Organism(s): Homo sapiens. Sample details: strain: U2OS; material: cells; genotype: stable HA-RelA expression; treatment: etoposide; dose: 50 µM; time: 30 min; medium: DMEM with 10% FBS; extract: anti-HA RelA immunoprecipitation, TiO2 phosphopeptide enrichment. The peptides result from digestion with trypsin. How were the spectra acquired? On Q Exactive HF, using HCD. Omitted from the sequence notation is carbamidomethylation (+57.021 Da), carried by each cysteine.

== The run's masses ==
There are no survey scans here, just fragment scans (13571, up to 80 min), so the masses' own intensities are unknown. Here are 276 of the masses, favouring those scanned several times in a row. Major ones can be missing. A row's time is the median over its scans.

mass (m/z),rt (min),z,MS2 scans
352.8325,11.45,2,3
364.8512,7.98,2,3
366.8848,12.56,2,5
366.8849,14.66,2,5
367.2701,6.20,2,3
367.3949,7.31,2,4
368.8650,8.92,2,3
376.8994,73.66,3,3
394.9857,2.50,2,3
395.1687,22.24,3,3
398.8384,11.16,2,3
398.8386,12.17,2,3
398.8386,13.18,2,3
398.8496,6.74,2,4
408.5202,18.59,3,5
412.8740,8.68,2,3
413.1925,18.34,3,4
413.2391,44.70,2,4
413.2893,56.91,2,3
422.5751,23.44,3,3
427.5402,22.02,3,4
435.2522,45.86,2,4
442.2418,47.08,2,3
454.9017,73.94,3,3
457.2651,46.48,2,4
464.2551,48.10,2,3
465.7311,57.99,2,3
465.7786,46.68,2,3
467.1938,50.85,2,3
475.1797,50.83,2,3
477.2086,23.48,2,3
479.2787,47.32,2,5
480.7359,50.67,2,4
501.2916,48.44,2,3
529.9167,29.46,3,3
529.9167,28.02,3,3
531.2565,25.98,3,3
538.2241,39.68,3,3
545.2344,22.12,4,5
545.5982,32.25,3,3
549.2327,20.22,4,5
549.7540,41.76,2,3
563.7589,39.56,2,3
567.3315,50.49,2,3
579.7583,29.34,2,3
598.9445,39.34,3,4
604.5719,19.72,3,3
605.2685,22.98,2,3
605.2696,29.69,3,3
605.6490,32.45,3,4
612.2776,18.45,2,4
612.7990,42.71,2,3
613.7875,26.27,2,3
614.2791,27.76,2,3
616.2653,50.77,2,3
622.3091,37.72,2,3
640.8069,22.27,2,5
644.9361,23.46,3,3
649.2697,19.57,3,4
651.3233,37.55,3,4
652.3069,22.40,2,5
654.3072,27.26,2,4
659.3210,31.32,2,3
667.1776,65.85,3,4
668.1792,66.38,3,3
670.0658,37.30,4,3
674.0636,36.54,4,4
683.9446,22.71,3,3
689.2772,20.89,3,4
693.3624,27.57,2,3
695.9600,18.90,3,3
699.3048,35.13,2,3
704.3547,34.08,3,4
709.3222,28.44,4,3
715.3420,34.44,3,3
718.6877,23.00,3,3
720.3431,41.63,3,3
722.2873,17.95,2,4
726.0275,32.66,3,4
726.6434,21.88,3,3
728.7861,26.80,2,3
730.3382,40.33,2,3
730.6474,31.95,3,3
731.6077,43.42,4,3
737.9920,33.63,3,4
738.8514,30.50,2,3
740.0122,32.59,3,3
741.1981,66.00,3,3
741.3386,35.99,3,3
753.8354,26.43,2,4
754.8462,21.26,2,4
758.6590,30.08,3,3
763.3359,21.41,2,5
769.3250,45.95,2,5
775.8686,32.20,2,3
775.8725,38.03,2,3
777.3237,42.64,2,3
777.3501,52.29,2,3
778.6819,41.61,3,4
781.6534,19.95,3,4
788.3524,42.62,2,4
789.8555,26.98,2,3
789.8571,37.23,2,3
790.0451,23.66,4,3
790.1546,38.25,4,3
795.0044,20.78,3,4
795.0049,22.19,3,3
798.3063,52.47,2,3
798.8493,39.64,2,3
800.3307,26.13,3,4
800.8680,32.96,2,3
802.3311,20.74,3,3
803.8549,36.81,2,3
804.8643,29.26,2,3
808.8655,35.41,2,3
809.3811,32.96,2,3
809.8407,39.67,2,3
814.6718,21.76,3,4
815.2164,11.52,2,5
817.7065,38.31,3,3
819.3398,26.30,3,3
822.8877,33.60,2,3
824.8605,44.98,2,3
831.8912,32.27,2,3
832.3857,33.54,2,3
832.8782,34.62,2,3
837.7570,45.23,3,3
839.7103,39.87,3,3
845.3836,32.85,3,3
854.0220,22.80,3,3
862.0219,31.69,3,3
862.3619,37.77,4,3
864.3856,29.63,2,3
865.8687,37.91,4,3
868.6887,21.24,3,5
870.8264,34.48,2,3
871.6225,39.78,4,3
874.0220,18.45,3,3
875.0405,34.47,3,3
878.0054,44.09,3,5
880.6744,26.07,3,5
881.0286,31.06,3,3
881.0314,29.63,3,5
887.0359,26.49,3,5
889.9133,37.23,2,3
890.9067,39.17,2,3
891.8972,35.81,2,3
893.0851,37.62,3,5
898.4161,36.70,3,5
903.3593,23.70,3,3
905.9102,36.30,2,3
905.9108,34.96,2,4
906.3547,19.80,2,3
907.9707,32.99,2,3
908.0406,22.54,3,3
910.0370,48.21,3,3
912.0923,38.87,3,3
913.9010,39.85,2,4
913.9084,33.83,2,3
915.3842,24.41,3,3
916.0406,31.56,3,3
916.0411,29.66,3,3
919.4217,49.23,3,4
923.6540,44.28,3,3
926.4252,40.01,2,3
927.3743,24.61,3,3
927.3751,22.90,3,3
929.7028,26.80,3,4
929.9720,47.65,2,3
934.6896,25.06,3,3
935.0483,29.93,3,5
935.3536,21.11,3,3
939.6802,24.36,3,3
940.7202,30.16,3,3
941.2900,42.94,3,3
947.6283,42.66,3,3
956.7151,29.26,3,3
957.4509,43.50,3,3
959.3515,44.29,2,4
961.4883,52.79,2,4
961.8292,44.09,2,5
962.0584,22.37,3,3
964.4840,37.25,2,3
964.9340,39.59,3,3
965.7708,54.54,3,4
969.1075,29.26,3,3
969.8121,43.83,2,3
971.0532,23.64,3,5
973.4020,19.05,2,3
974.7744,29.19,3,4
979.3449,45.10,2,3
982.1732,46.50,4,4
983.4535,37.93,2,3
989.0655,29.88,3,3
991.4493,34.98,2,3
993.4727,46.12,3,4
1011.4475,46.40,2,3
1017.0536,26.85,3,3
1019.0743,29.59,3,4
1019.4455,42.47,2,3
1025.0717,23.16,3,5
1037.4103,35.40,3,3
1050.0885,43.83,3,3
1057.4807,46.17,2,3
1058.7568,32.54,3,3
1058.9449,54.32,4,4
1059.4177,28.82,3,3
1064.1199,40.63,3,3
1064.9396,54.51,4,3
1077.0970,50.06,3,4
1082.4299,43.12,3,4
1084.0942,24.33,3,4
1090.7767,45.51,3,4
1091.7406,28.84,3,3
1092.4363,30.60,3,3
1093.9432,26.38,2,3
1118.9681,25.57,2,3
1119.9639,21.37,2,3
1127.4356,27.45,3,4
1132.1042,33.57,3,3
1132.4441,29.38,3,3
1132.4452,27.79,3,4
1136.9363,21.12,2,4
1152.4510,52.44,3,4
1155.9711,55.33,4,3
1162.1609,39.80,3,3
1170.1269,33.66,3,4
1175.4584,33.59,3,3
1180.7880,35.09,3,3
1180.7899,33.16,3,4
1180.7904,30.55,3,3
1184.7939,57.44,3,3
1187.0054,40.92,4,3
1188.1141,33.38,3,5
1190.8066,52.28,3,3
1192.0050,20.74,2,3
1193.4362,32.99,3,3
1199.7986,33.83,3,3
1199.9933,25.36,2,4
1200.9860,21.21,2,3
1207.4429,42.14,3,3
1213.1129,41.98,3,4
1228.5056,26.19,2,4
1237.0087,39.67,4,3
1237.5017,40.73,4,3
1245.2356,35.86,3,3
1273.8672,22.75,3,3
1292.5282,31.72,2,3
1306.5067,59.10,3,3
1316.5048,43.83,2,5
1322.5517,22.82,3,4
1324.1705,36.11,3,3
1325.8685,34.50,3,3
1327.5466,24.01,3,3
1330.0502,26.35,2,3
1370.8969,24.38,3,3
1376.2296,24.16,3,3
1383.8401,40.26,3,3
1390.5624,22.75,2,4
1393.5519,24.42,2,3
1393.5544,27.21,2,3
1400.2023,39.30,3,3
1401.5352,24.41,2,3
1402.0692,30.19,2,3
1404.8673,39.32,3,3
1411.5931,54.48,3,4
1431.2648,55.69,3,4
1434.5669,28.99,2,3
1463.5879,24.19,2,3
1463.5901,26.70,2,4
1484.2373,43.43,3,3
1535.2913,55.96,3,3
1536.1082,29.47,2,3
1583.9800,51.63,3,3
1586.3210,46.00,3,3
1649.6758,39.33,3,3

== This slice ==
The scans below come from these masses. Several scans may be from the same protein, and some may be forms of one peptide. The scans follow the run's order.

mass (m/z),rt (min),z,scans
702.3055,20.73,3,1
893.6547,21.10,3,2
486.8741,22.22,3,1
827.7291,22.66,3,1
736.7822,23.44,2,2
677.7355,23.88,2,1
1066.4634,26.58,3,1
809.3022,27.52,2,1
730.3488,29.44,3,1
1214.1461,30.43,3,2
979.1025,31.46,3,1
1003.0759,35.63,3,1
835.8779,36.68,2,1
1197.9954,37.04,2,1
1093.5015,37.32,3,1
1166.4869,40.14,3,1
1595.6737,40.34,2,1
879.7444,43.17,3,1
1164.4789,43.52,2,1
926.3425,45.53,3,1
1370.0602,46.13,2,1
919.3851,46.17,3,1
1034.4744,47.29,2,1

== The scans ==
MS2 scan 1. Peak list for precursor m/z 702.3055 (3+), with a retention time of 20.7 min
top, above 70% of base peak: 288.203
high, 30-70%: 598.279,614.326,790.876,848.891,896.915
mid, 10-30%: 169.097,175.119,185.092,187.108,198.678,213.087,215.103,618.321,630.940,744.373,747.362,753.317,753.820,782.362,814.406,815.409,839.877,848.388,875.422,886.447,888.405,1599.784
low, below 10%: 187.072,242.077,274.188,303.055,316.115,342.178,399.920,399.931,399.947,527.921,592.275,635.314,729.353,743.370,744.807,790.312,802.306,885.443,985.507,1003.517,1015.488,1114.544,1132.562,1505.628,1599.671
Proposed peptides:
1. VDPDS[Phospho]QNHEKQESQDLR (99%)
Annotation: {"175.119": "y1", "185.092": "internal DP-CO", "187.108": "a2", "213.087": "internal DP", "215.103": "b2", "288.203": "y2", "618.321": "y5", "630.940": "y15+++", "635.314": "y10++", "729.353": "y6-H2O", "747.362": "y6", "790.876": "y13-H3PO4++", "848.388": "y14-H3PO4++", "848.891": "y14-H3PO4++ iso1", "875.422": "y7", "896.915": "y15-H3PO4++", "985.507": "y8-H2O", "1003.517": "y8", "1114.544": "y9-H2O", "1132.562": "y9"}
Likely also present: DSGEEAAEPSAPSR (2+, m/z 701.81): y6 614.326, y7 743.370, y8 814.406, y9 885.443

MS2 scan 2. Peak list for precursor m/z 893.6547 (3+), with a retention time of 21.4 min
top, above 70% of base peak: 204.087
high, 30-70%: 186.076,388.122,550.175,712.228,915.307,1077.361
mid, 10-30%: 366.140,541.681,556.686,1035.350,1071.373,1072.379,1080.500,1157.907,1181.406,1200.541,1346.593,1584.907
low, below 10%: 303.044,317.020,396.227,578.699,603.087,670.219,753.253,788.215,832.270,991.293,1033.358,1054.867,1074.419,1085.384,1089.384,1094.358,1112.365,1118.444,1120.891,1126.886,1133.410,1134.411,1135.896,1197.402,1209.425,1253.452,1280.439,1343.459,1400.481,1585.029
Proposed peptides: no peptide assigned

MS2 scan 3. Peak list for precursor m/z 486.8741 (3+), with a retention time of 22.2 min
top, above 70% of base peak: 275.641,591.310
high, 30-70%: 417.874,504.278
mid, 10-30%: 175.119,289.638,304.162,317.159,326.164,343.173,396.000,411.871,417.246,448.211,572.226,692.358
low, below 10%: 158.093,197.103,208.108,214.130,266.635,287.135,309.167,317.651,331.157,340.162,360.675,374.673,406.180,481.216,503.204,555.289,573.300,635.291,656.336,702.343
Proposed peptides:
1. GRECS[Phospho]PTSSLER (99%)
Annotation: {"158.093": "y1-NH3", "175.119": "y1", "197.103": "b2-NH3", "214.130": "b2", "287.135": "y2-NH3", "304.162": "y2", "343.173": "b3", "417.246": "y3", "503.204": "b4", "504.278": "y4", "572.226": "b5-H3PO4", "573.300": "y5-H2O", "591.310": "y5", "692.358": "y6"}

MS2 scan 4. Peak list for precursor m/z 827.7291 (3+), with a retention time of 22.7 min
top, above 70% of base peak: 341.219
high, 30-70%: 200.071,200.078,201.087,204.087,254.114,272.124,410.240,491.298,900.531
Proposed peptides:
1. EAAAQEAGADTPGKGEPPAPKS[Phospho]PPK (60%)
Annotation: {"201.087": "b2", "254.114": "b3-H2O", "272.124": "b3", "341.219": "y3", "410.240": "y4-H3PO4", "491.298": "internal PPAPK", "900.531": "y9-H3PO4"}

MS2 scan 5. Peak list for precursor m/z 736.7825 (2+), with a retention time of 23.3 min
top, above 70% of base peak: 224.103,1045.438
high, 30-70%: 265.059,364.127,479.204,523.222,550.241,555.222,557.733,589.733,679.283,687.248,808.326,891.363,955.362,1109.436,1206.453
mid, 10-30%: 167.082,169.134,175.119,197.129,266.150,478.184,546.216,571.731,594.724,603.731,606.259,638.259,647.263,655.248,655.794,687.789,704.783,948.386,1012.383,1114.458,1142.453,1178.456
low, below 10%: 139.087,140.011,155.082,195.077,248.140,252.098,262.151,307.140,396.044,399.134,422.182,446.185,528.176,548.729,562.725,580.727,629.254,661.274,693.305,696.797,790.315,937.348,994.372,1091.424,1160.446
Proposed peptides:
1. VPS[Phospho]PGM[Oxidation]EEAGCSR (99%)
Annotation: {"155.082": "internal PG", "169.134": "a2", "175.119": "y1", "197.129": "b2", "262.151": "y2", "265.059": "internal PS[Phospho]", "266.150": "b3-H3PO4", "364.127": "b3", "422.182": "y3", "446.185": "y8-CH4SO++", "478.184": "y8++", "479.204": "y4", "523.222": "y10-CH4SO++", "546.216": "y10-H2O++", "550.241": "y5", "555.222": "y10++", "589.733": "y11-H3PO4++", "638.259": "y12-H3PO4++", "655.248": "y12-CH4SO++", "661.274": "y6-H2O", "679.283": "y6", "687.248": "y12++", "687.789": "prec-H3PO4++", "704.783": "prec-CH4SO++", "790.315": "y7-H2O", "808.326": "y7", "891.363": "y8-CH4SO", "937.348": "y8-H2O", "948.386": "y9-CH4SO", "955.362": "y8", "1012.383": "y9", "1045.438": "y10-CH4SO", "1091.424": "y10-H2O", "1109.436": "y10", "1178.456": "y11-H3PO4"}

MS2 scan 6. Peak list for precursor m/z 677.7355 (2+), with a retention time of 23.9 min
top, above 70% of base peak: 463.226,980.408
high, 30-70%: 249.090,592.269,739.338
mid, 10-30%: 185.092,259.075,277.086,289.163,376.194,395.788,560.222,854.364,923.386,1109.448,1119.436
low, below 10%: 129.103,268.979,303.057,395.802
Proposed peptides:
1. M[Oxidation]EGS[Phospho]DFESSGGR (99%)
Annotation: {"249.090": "a2", "259.075": "b2-H2O", "277.086": "b2", "289.163": "y3", "376.194": "y4", "463.226": "y5", "592.269": "y6", "739.338": "y7", "854.364": "y8", "923.386": "y9-H3PO4", "980.408": "y10-H3PO4", "1109.448": "y11-H3PO4"}

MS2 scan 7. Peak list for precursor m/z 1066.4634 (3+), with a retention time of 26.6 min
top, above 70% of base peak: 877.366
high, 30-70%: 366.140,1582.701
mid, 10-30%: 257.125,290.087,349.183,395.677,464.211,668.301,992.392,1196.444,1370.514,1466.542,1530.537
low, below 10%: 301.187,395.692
Proposed peptides:
1. LTSQQTVEPAQNQEICSSGM[Oxidation]DPNSDDSSR (90%)
Annotation: {"257.125": "internal QQ", "349.183": "y3", "464.211": "y4", "668.301": "internal PAQNQE", "877.366": "y8", "992.392": "y9", "1196.444": "y11", "1370.514": "y13", "1466.542": "y14-CH4SO", "1530.537": "y14"}

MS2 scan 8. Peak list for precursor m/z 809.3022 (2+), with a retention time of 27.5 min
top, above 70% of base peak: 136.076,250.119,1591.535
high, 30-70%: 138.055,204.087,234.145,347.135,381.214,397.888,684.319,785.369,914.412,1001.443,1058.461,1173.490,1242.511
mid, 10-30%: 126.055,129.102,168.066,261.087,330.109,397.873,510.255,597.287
Proposed peptides:
1. NYS[Phospho]DGSETSSEFSK (99%)
Annotation: {"129.102": "y1-H2O", "136.076": "imm. Y", "234.145": "y2", "250.119": "a2", "261.087": "b2-NH3", "347.135": "b3-H3PO4", "381.214": "y3", "510.255": "y4", "597.287": "y5", "684.319": "y6", "785.369": "y7", "914.412": "y8", "1001.443": "y9", "1058.461": "y10", "1173.490": "y11", "1242.511": "y12-H3PO4"}

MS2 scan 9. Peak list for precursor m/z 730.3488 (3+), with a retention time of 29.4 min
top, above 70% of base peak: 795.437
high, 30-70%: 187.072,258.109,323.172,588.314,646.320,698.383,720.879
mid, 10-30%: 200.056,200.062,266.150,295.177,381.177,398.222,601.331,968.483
Proposed peptides:
1. GEAAPGPAPPAPEAT[Phospho]PPPASAAGK (90%)
Annotation: {"187.072": "b2", "258.109": "b3", "266.150": "internal PAP", "323.172": "internal APGP", "398.222": "y9++", "601.331": "y7", "698.383": "y8", "720.879": "y16-H3PO4++", "795.437": "y9"}

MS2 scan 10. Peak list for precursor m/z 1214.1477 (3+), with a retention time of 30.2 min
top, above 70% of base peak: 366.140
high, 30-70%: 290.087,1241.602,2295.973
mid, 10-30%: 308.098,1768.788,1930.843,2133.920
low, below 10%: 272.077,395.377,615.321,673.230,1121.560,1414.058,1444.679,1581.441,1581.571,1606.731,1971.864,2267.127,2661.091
Proposed peptides: no confident match

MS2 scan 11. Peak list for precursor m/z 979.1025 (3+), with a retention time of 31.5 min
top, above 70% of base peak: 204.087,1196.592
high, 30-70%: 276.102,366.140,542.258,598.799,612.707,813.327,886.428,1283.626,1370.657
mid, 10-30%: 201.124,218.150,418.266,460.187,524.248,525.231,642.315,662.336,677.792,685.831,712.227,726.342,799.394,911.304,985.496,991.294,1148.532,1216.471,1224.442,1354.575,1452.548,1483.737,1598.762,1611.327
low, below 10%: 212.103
Proposed peptides:
1. TPTGNAPSS[Phospho]ESDIDISSPNVSHDESIAK (40%)
2. TPTGNAPSSES[Phospho]DIDISSPNVSHDESIAK (35%)
3. TPTGNAPS[Phospho]SESDIDISSPNVSHDESIAK (20%)
The fragments leave the site open.
Annotation under the best match: {"201.124": "y2-NH3", "212.103": "internal PN", "218.150": "y2", "418.266": "y4", "524.248": "b6-H2O", "525.231": "b6-NH3", "542.258": "b6", "598.799": "y11++", "642.315": "y12++", "662.336": "y6", "685.831": "y13++", "726.342": "b8", "799.394": "y7", "886.428": "y8", "985.496": "y9", "1148.532": "y22-H3PO4++", "1196.592": "y11", "1224.442": "b12", "1283.626": "y12", "1354.575": "b14-H3PO4", "1370.657": "y13", "1452.548": "b14", "1483.737": "y14", "1598.762": "y15"}

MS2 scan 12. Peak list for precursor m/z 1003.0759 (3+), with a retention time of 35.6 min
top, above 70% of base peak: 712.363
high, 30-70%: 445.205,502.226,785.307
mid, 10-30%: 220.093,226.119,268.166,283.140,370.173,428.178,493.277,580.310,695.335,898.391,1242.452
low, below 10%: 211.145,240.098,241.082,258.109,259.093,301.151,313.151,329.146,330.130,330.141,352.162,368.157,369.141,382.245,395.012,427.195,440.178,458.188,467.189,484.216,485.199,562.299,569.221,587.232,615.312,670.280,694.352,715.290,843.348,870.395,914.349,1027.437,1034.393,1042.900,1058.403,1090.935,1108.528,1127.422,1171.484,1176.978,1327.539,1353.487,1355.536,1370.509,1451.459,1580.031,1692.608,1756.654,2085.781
Proposed peptides:
1. GAAEEEQQDSGS[Phospho]EPRGDEDDIPLGPQSN (45%)
2. GAAEEEQQDS[Phospho]GSEPRGDEDDIPLGPQSN (40%)
The fragments leave the site open.
Annotation under the best match: {"211.145": "internal IP", "220.093": "y2", "226.119": "internal PQ", "240.098": "internal EQ-H2O", "241.082": "internal EE-H2O", "258.109": "internal EQ", "259.093": "internal EE", "268.166": "internal PLG", "283.140": "internal GPQ", "301.151": "a4", "313.151": "internal PQS", "329.146": "b4", "330.130": "internal AEE", "330.141": "y3-H2O", "370.173": "internal GPQS", "427.195": "y4-H2O", "428.178": "y4-NH3", "440.178": "b5-H2O", "445.205": "y4", "458.188": "b5", "484.216": "y5-H2O", "485.199": "y5-NH3", "493.277": "internal PLGPQ", "502.226": "y5", "569.221": "b6-H2O", "580.310": "internal PLGPQS", "587.232": "b6", "615.312": "y6", "670.280": "internal PRGDED", "694.352": "y7-H2O", "695.335": "y7-NH3", "712.363": "y7", "715.290": "b7", "843.348": "b8", "1042.900": "b20-H3PO4++"}

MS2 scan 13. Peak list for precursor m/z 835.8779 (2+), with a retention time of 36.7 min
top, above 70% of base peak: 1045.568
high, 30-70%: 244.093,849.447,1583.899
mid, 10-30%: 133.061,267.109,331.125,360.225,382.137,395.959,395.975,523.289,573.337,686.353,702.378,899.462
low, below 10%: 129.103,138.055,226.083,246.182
Proposed peptides:
1. DQSS[Phospho]QPVFENVNVK (90%)
2. DQS[Phospho]SQPVFENVNVK (10%)
The fragments leave the site open.
Annotation under the best match: {"129.103": "y1-H2O", "226.083": "b2-H2O", "244.093": "b2", "246.182": "y2", "331.125": "b3", "360.225": "y3", "523.289": "y9++", "573.337": "y5", "686.353": "internal PVFENV", "702.378": "y6", "849.447": "y7", "1045.568": "y9"}

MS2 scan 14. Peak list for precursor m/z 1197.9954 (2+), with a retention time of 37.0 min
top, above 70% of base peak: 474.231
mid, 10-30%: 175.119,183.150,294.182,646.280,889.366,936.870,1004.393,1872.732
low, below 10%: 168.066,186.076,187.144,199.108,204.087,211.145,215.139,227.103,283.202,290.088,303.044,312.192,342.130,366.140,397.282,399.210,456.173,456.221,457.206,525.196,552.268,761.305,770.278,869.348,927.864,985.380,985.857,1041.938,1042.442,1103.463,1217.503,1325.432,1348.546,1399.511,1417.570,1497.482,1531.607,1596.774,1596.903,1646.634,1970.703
Proposed peptides:
1. LTPLPEDNS[Phospho]MNVDQDGDPSDR (99%)
Annotation: {"175.119": "y1", "183.150": "internal PL-CO", "187.144": "a2", "199.108": "internal TP", "211.145": "internal PL", "215.139": "b2", "227.103": "internal PE", "294.182": "b3-H2O", "312.192": "b3", "342.130": "internal PED", "456.173": "internal PEDN", "456.221": "y4-H2O", "457.206": "y4-NH3", "474.231": "y4", "552.268": "internal PLPED", "646.280": "y6", "761.305": "y7", "889.366": "y8", "936.870": "y17-H3PO4++", "985.857": "y17++", "1004.393": "y9", "1041.938": "y19-H3PO4++", "1042.442": "y19-H3PO4++ iso1", "1103.463": "y10", "1217.503": "y11", "1348.546": "y12", "1417.570": "y13-H3PO4", "1531.607": "y14-H3PO4", "1646.634": "y15-H3PO4", "1872.732": "y17-H3PO4", "1970.703": "y17"}

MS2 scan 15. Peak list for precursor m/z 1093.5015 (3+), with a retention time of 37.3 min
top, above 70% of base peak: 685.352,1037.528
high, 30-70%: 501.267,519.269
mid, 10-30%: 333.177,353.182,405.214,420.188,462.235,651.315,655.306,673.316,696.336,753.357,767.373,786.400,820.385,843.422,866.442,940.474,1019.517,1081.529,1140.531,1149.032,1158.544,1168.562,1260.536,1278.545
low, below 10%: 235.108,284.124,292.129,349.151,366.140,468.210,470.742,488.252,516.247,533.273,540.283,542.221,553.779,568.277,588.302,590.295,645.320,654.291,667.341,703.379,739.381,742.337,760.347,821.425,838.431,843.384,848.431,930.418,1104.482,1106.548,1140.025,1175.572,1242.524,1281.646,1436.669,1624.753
Proposed peptides:
1. AYLGYQAVPSGSSGSLSTSSSSS[Phospho]PPGTPSPADAK (75%)
Annotation: {"235.108": "b2", "284.124": "internal PAD", "292.129": "internal YQ", "333.177": "y3", "349.151": "internal GYQ", "353.182": "internal PPGT", "405.214": "b4", "420.188": "internal GYQA", "462.235": "internal LGYQ", "468.210": "internal PSPAD", "470.742": "y10++", "501.267": "y5", "519.269": "y11++", "540.283": "a5", "553.779": "y12-H3PO4++", "568.277": "b5", "588.302": "y6", "667.341": "y7-H2O", "685.352": "y7", "696.336": "b6", "739.381": "a7", "767.373": "b7", "786.400": "y8", "843.422": "y9", "848.431": "b8-H2O", "866.442": "b8", "940.474": "y10", "1019.517": "y11-H2O", "1037.528": "y11", "1106.548": "y12-H3PO4"}

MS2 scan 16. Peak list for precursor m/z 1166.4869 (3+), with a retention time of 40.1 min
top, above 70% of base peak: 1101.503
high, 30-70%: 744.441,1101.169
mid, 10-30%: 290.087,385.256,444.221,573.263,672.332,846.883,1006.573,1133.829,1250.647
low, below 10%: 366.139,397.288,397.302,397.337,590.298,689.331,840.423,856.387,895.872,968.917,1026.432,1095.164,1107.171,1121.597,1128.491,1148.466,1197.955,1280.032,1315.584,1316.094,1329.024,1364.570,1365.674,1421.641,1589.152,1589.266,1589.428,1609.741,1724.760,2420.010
Proposed peptides:
1. ARTDEVPAGGS[Phospho]RS[Phospho]EAEDEDDEDYVPYVPLR (90%)
Annotation: {"385.256": "y3", "444.221": "b4", "573.263": "b5", "590.298": "b12-H3PO4++", "672.332": "b6", "744.441": "y6", "840.423": "b8", "895.872": "b17-H3PO4++", "1006.573": "y8", "1121.597": "y9", "1133.829": "prec-H3PO4+++", "1250.647": "y10", "1364.570": "y24-H3PO4++", "1365.674": "y11", "1609.741": "y13", "1724.760": "y14"}

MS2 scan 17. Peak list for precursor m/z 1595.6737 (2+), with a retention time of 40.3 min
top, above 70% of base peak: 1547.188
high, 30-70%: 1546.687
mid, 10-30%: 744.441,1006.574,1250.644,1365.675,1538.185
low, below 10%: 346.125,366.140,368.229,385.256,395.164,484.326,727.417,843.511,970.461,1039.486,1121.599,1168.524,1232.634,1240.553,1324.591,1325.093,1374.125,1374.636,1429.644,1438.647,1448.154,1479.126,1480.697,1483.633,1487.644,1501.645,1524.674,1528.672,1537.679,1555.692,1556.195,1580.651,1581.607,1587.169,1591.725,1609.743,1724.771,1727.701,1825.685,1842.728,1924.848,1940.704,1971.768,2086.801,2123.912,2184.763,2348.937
Against scan 16, the neutral mass is about 307.11 Da lighter. Recurring here: that scan's y3, y6, y8, y9, y10, y11, y13 and y14.
Proposed peptides:
1. TDEVPAGGSRS[Phospho]EAEDEDDEDYVPYVPLR (95%)
2. TDEVPAGGS[Phospho]RSEAEDEDDEDYVPYVPLR (5%)
The fragments leave the site open.
Annotation under the best match: {"346.125": "b3", "368.229": "y3-NH3", "385.256": "y3", "484.326": "y4", "727.417": "y6-NH3", "744.441": "y6", "843.511": "y7", "970.461": "b10", "1006.574": "y8", "1039.486": "b11-H3PO4", "1121.599": "y9", "1168.524": "b12-H3PO4", "1232.634": "y10-H2O", "1240.553": "y22-H3PO4++", "1250.644": "y10", "1324.591": "y24-H3PO4++", "1325.093": "y24-H3PO4++ iso1", "1365.675": "y11", "1374.125": "y25-H3PO4++", "1374.636": "y25-H3PO4++ iso1", "1438.647": "y26-H3PO4++", "1479.126": "y26-NH3++", "1480.697": "y12", "1483.633": "b15-H3PO4", "1487.644": "y26++", "1546.687": "prec-H3PO4++", "1547.188": "prec-H3PO4++ iso1", "1581.607": "b15", "1587.169": "prec-NH3++", "1591.725": "y13-H2O", "1609.743": "y13", "1724.771": "y14", "1727.701": "b17-H3PO4", "1825.685": "b17", "1842.728": "b18-H3PO4", "1924.848": "y16", "1940.704": "b18", "1971.768": "b19-H3PO4", "2086.801": "b20-H3PO4", "2184.763": "b20", "2348.937": "b22-H3PO4"}

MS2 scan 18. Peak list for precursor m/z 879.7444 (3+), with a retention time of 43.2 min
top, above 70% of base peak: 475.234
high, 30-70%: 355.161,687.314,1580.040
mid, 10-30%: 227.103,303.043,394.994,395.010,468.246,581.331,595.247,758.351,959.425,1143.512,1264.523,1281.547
Proposed peptides:
1. SAIPEQIISSTLSS[Phospho]PSSNAPDPCAK (30%)
2. SAIPEQIISSTLS[Phospho]SPSSNAPDPCAK (10%)
3. S[Phospho]AIPEQIISSTLSSPSSNAPDPCAK (5%)
The fragments leave the site open.
Annotation under the best match: {"227.103": "internal PE", "355.161": "internal PEQ", "468.246": "internal IPEQ", "475.234": "y4", "581.331": "internal PEQII", "687.314": "y6", "758.351": "y7", "959.425": "y9", "1143.512": "y11"}

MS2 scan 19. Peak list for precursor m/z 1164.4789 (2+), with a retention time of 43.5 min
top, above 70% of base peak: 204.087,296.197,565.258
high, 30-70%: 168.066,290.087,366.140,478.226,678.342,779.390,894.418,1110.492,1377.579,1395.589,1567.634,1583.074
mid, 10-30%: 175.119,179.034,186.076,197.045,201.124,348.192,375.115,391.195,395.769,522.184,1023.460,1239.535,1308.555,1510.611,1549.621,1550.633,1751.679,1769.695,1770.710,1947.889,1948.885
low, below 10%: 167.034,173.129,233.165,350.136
Proposed peptides:
1. LSLFSDGDSS[Phospho]ESEDTLSSSER (90%)
2. LSLFSDGDS[Phospho]SESEDTLSSSER (5%)
The fragments leave the site open.
Annotation under the best match: {"173.129": "a2", "175.119": "y1", "201.124": "b2", "296.197": "b3-H2O", "348.192": "internal SLF", "350.136": "internal FSD", "375.115": "internal SDGD", "391.195": "y3", "478.226": "y4", "565.258": "y5", "678.342": "y6", "779.390": "y7", "894.418": "y8", "1023.460": "y9", "1110.492": "y10", "1239.535": "y11", "1308.555": "y12-H3PO4", "1395.589": "y13-H3PO4", "1510.611": "y14-H3PO4", "1567.634": "y15-H3PO4", "1769.695": "y17-H3PO4", "1770.710": "y17-H3PO4 iso1"}

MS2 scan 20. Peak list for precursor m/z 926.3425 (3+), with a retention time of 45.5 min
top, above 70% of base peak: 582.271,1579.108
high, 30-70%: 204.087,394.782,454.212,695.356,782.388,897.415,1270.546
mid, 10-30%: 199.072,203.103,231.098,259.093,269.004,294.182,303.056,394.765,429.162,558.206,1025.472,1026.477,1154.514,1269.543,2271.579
Proposed peptides:
1. TES[Phospho]EEEEENAS[Phospho]LDEQDSLGACFK (98%)
Annotation: {"203.103": "a2", "231.098": "b2", "259.093": "internal EE", "294.182": "y2", "429.162": "b4-H3PO4", "454.212": "y3", "558.206": "b5-H3PO4", "582.271": "y5", "695.356": "y6", "782.388": "y7", "897.415": "y8", "1025.472": "y9", "1026.477": "y9 iso1", "1154.514": "y10", "1269.543": "y11", "1270.546": "y11 iso1"}

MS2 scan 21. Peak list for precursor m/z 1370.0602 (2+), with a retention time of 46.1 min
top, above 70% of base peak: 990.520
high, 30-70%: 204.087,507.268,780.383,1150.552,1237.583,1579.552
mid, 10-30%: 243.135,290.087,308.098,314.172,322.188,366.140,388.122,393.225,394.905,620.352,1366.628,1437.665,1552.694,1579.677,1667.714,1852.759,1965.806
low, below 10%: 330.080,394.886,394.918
Proposed peptides:
1. LEAAGSFNS[Phospho]DDDAESCPICLNAFR (80%)
2. LEAAGS[Phospho]FNSDDDAESCPICLNAFR (15%)
The fragments leave the site open.
Annotation under the best match: {"243.135": "b2", "314.172": "b3", "322.188": "y2", "393.225": "y3", "507.268": "y4", "620.352": "y5", "780.383": "y6", "990.520": "y8", "1150.552": "y9", "1237.583": "y10", "1366.628": "y11", "1437.665": "y12", "1552.694": "y13", "1667.714": "y14", "1965.806": "y17-H3PO4"}

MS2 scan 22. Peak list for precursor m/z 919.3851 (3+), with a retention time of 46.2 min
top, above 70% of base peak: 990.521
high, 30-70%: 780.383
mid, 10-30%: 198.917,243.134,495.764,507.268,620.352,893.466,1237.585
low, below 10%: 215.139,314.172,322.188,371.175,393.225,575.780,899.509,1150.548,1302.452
Proposed peptides: unidentified

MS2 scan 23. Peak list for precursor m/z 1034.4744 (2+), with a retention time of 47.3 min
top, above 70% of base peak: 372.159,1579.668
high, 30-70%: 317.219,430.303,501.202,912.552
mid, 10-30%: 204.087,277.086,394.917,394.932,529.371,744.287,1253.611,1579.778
Proposed peptides:
1. [Gln->pyro-Glu]-QLM[Oxidation]EQDASSS[Phospho]PSAQVIGLK (60%)
2. [Gln->pyro-Glu]-QLM[Oxidation]EQDAS[Phospho]SSPSAQVIGLK (15%)
3. [Gln->pyro-Glu]-QLM[Oxidation]EQDASS[Phospho]SPSAQVIGLK (15%)
The fragments leave the site open.
Annotation under the best match: {"277.086": "internal M[Oxidation]E", "317.219": "y3", "372.159": "b3", "430.303": "y4", "501.202": "b4", "529.371": "y5", "744.287": "b6", "912.552": "y9", "1253.611": "y12"}

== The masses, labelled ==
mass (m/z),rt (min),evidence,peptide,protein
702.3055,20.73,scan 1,VDPDS[Phospho]QNHEKQESQDLR,a variant or close relative of NUSAP1
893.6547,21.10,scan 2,unknown,-
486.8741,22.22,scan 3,GRECS[Phospho]PTSSLER,PHRF1
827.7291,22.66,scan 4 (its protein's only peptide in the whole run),EAAAQEAGADTPGKGEPPAPKS[Phospho]PPK (uncertain),"FMNL1, if the peptide is right (rests on one peptide)"
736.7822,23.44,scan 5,VPS[Phospho]PGM[Oxidation]EEAGCSR,UIMC1
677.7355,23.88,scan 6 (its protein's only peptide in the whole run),M[Oxidation]EGS[Phospho]DFESSGGR,ING5 (rests on one peptide)
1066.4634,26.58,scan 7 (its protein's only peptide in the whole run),LTSQQTVEPAQNQEICSSGM[Oxidation]DPNSDDSSR,SGO1 (rests on one peptide)
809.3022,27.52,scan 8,NYS[Phospho]DGSETSSEFSK,OSBPL3
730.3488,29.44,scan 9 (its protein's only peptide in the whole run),GEAAPGPAPPAPEAT[Phospho]PPPASAAGK,SLX9 (rests on one peptide)
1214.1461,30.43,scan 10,unknown,-
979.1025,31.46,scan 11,TPTGNAPSS[Phospho]ESDIDISSPNVSHDESIAK (site uncertain),KAT7
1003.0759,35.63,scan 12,GAAEEEQQDSGS[Phospho]EPRGDEDDIPLGPQSN (site uncertain),DDX41
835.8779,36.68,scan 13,DQSS[Phospho]QPVFENVNVK (site uncertain),UIMC1
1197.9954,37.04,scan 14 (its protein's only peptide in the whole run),LTPLPEDNS[Phospho]MNVDQDGDPSDR,PRKDC (rests on one peptide)
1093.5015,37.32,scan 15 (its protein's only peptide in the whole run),AYLGYQAVPSGSSGSLSTSSSSS[Phospho]PPGTPSPADAK (uncertain),"CEBPB, if the peptide is right (rests on one peptide)"
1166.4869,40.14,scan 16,ARTDEVPAGGS[Phospho]RS[Phospho]EAEDEDDEDYVPYVPLR,DDX41
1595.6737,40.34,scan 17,TDEVPAGGSRS[Phospho]EAEDEDDEDYVPYVPLR (site uncertain),DDX41
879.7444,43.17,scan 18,SAIPEQIISSTLSS[Phospho]PSSNAPDPCAK (only a guess),"POM121 (or a close relative), if the peptide is right"
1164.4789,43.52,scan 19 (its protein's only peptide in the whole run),LSLFSDGDSS[Phospho]ESEDTLSSSER (site uncertain),VRK3 (rests on one peptide)
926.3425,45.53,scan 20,TES[Phospho]EEEEENAS[Phospho]LDEQDSLGACFK,PHF8
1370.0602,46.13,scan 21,LEAAGSFNS[Phospho]DDDAESCPICLNAFR (site uncertain),PHRF1
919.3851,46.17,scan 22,unknown,-
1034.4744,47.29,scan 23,[Gln->pyro-Glu]-QLM[Oxidation]EQDASSS[Phospho]PSAQVIGLK (site uncertain),OSBPL3

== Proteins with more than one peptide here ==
- Scans 3 and 21: 2 peptides of PHD and RING finger domain-containing protein 1 (PHRF1, Q9P1Y6). These scans cover residues 93-116 and 1120-1131 of its 1649 residues.
- Scans 5 and 13: 2 peptides of BRCA1-A complex subunit RAP80 (UIMC1, Q96RL1). These scans cover residues 202-215 and 651-663 of its 719 residues.
- Scans 8 and 23: 2 peptides of Oxysterol-binding protein-related protein 3 (OSBPL3, Q9H4L5). These scans cover residues 318-331 and 363-381 of its 887 residues.
- Scans 12, 16 and 17: 3 peptides of Probable ATP-dependent RNA helicase DDX41 (DDX41, Q9UJV9). These scans cover residues 11-40 and 57-84 of its 622 residues.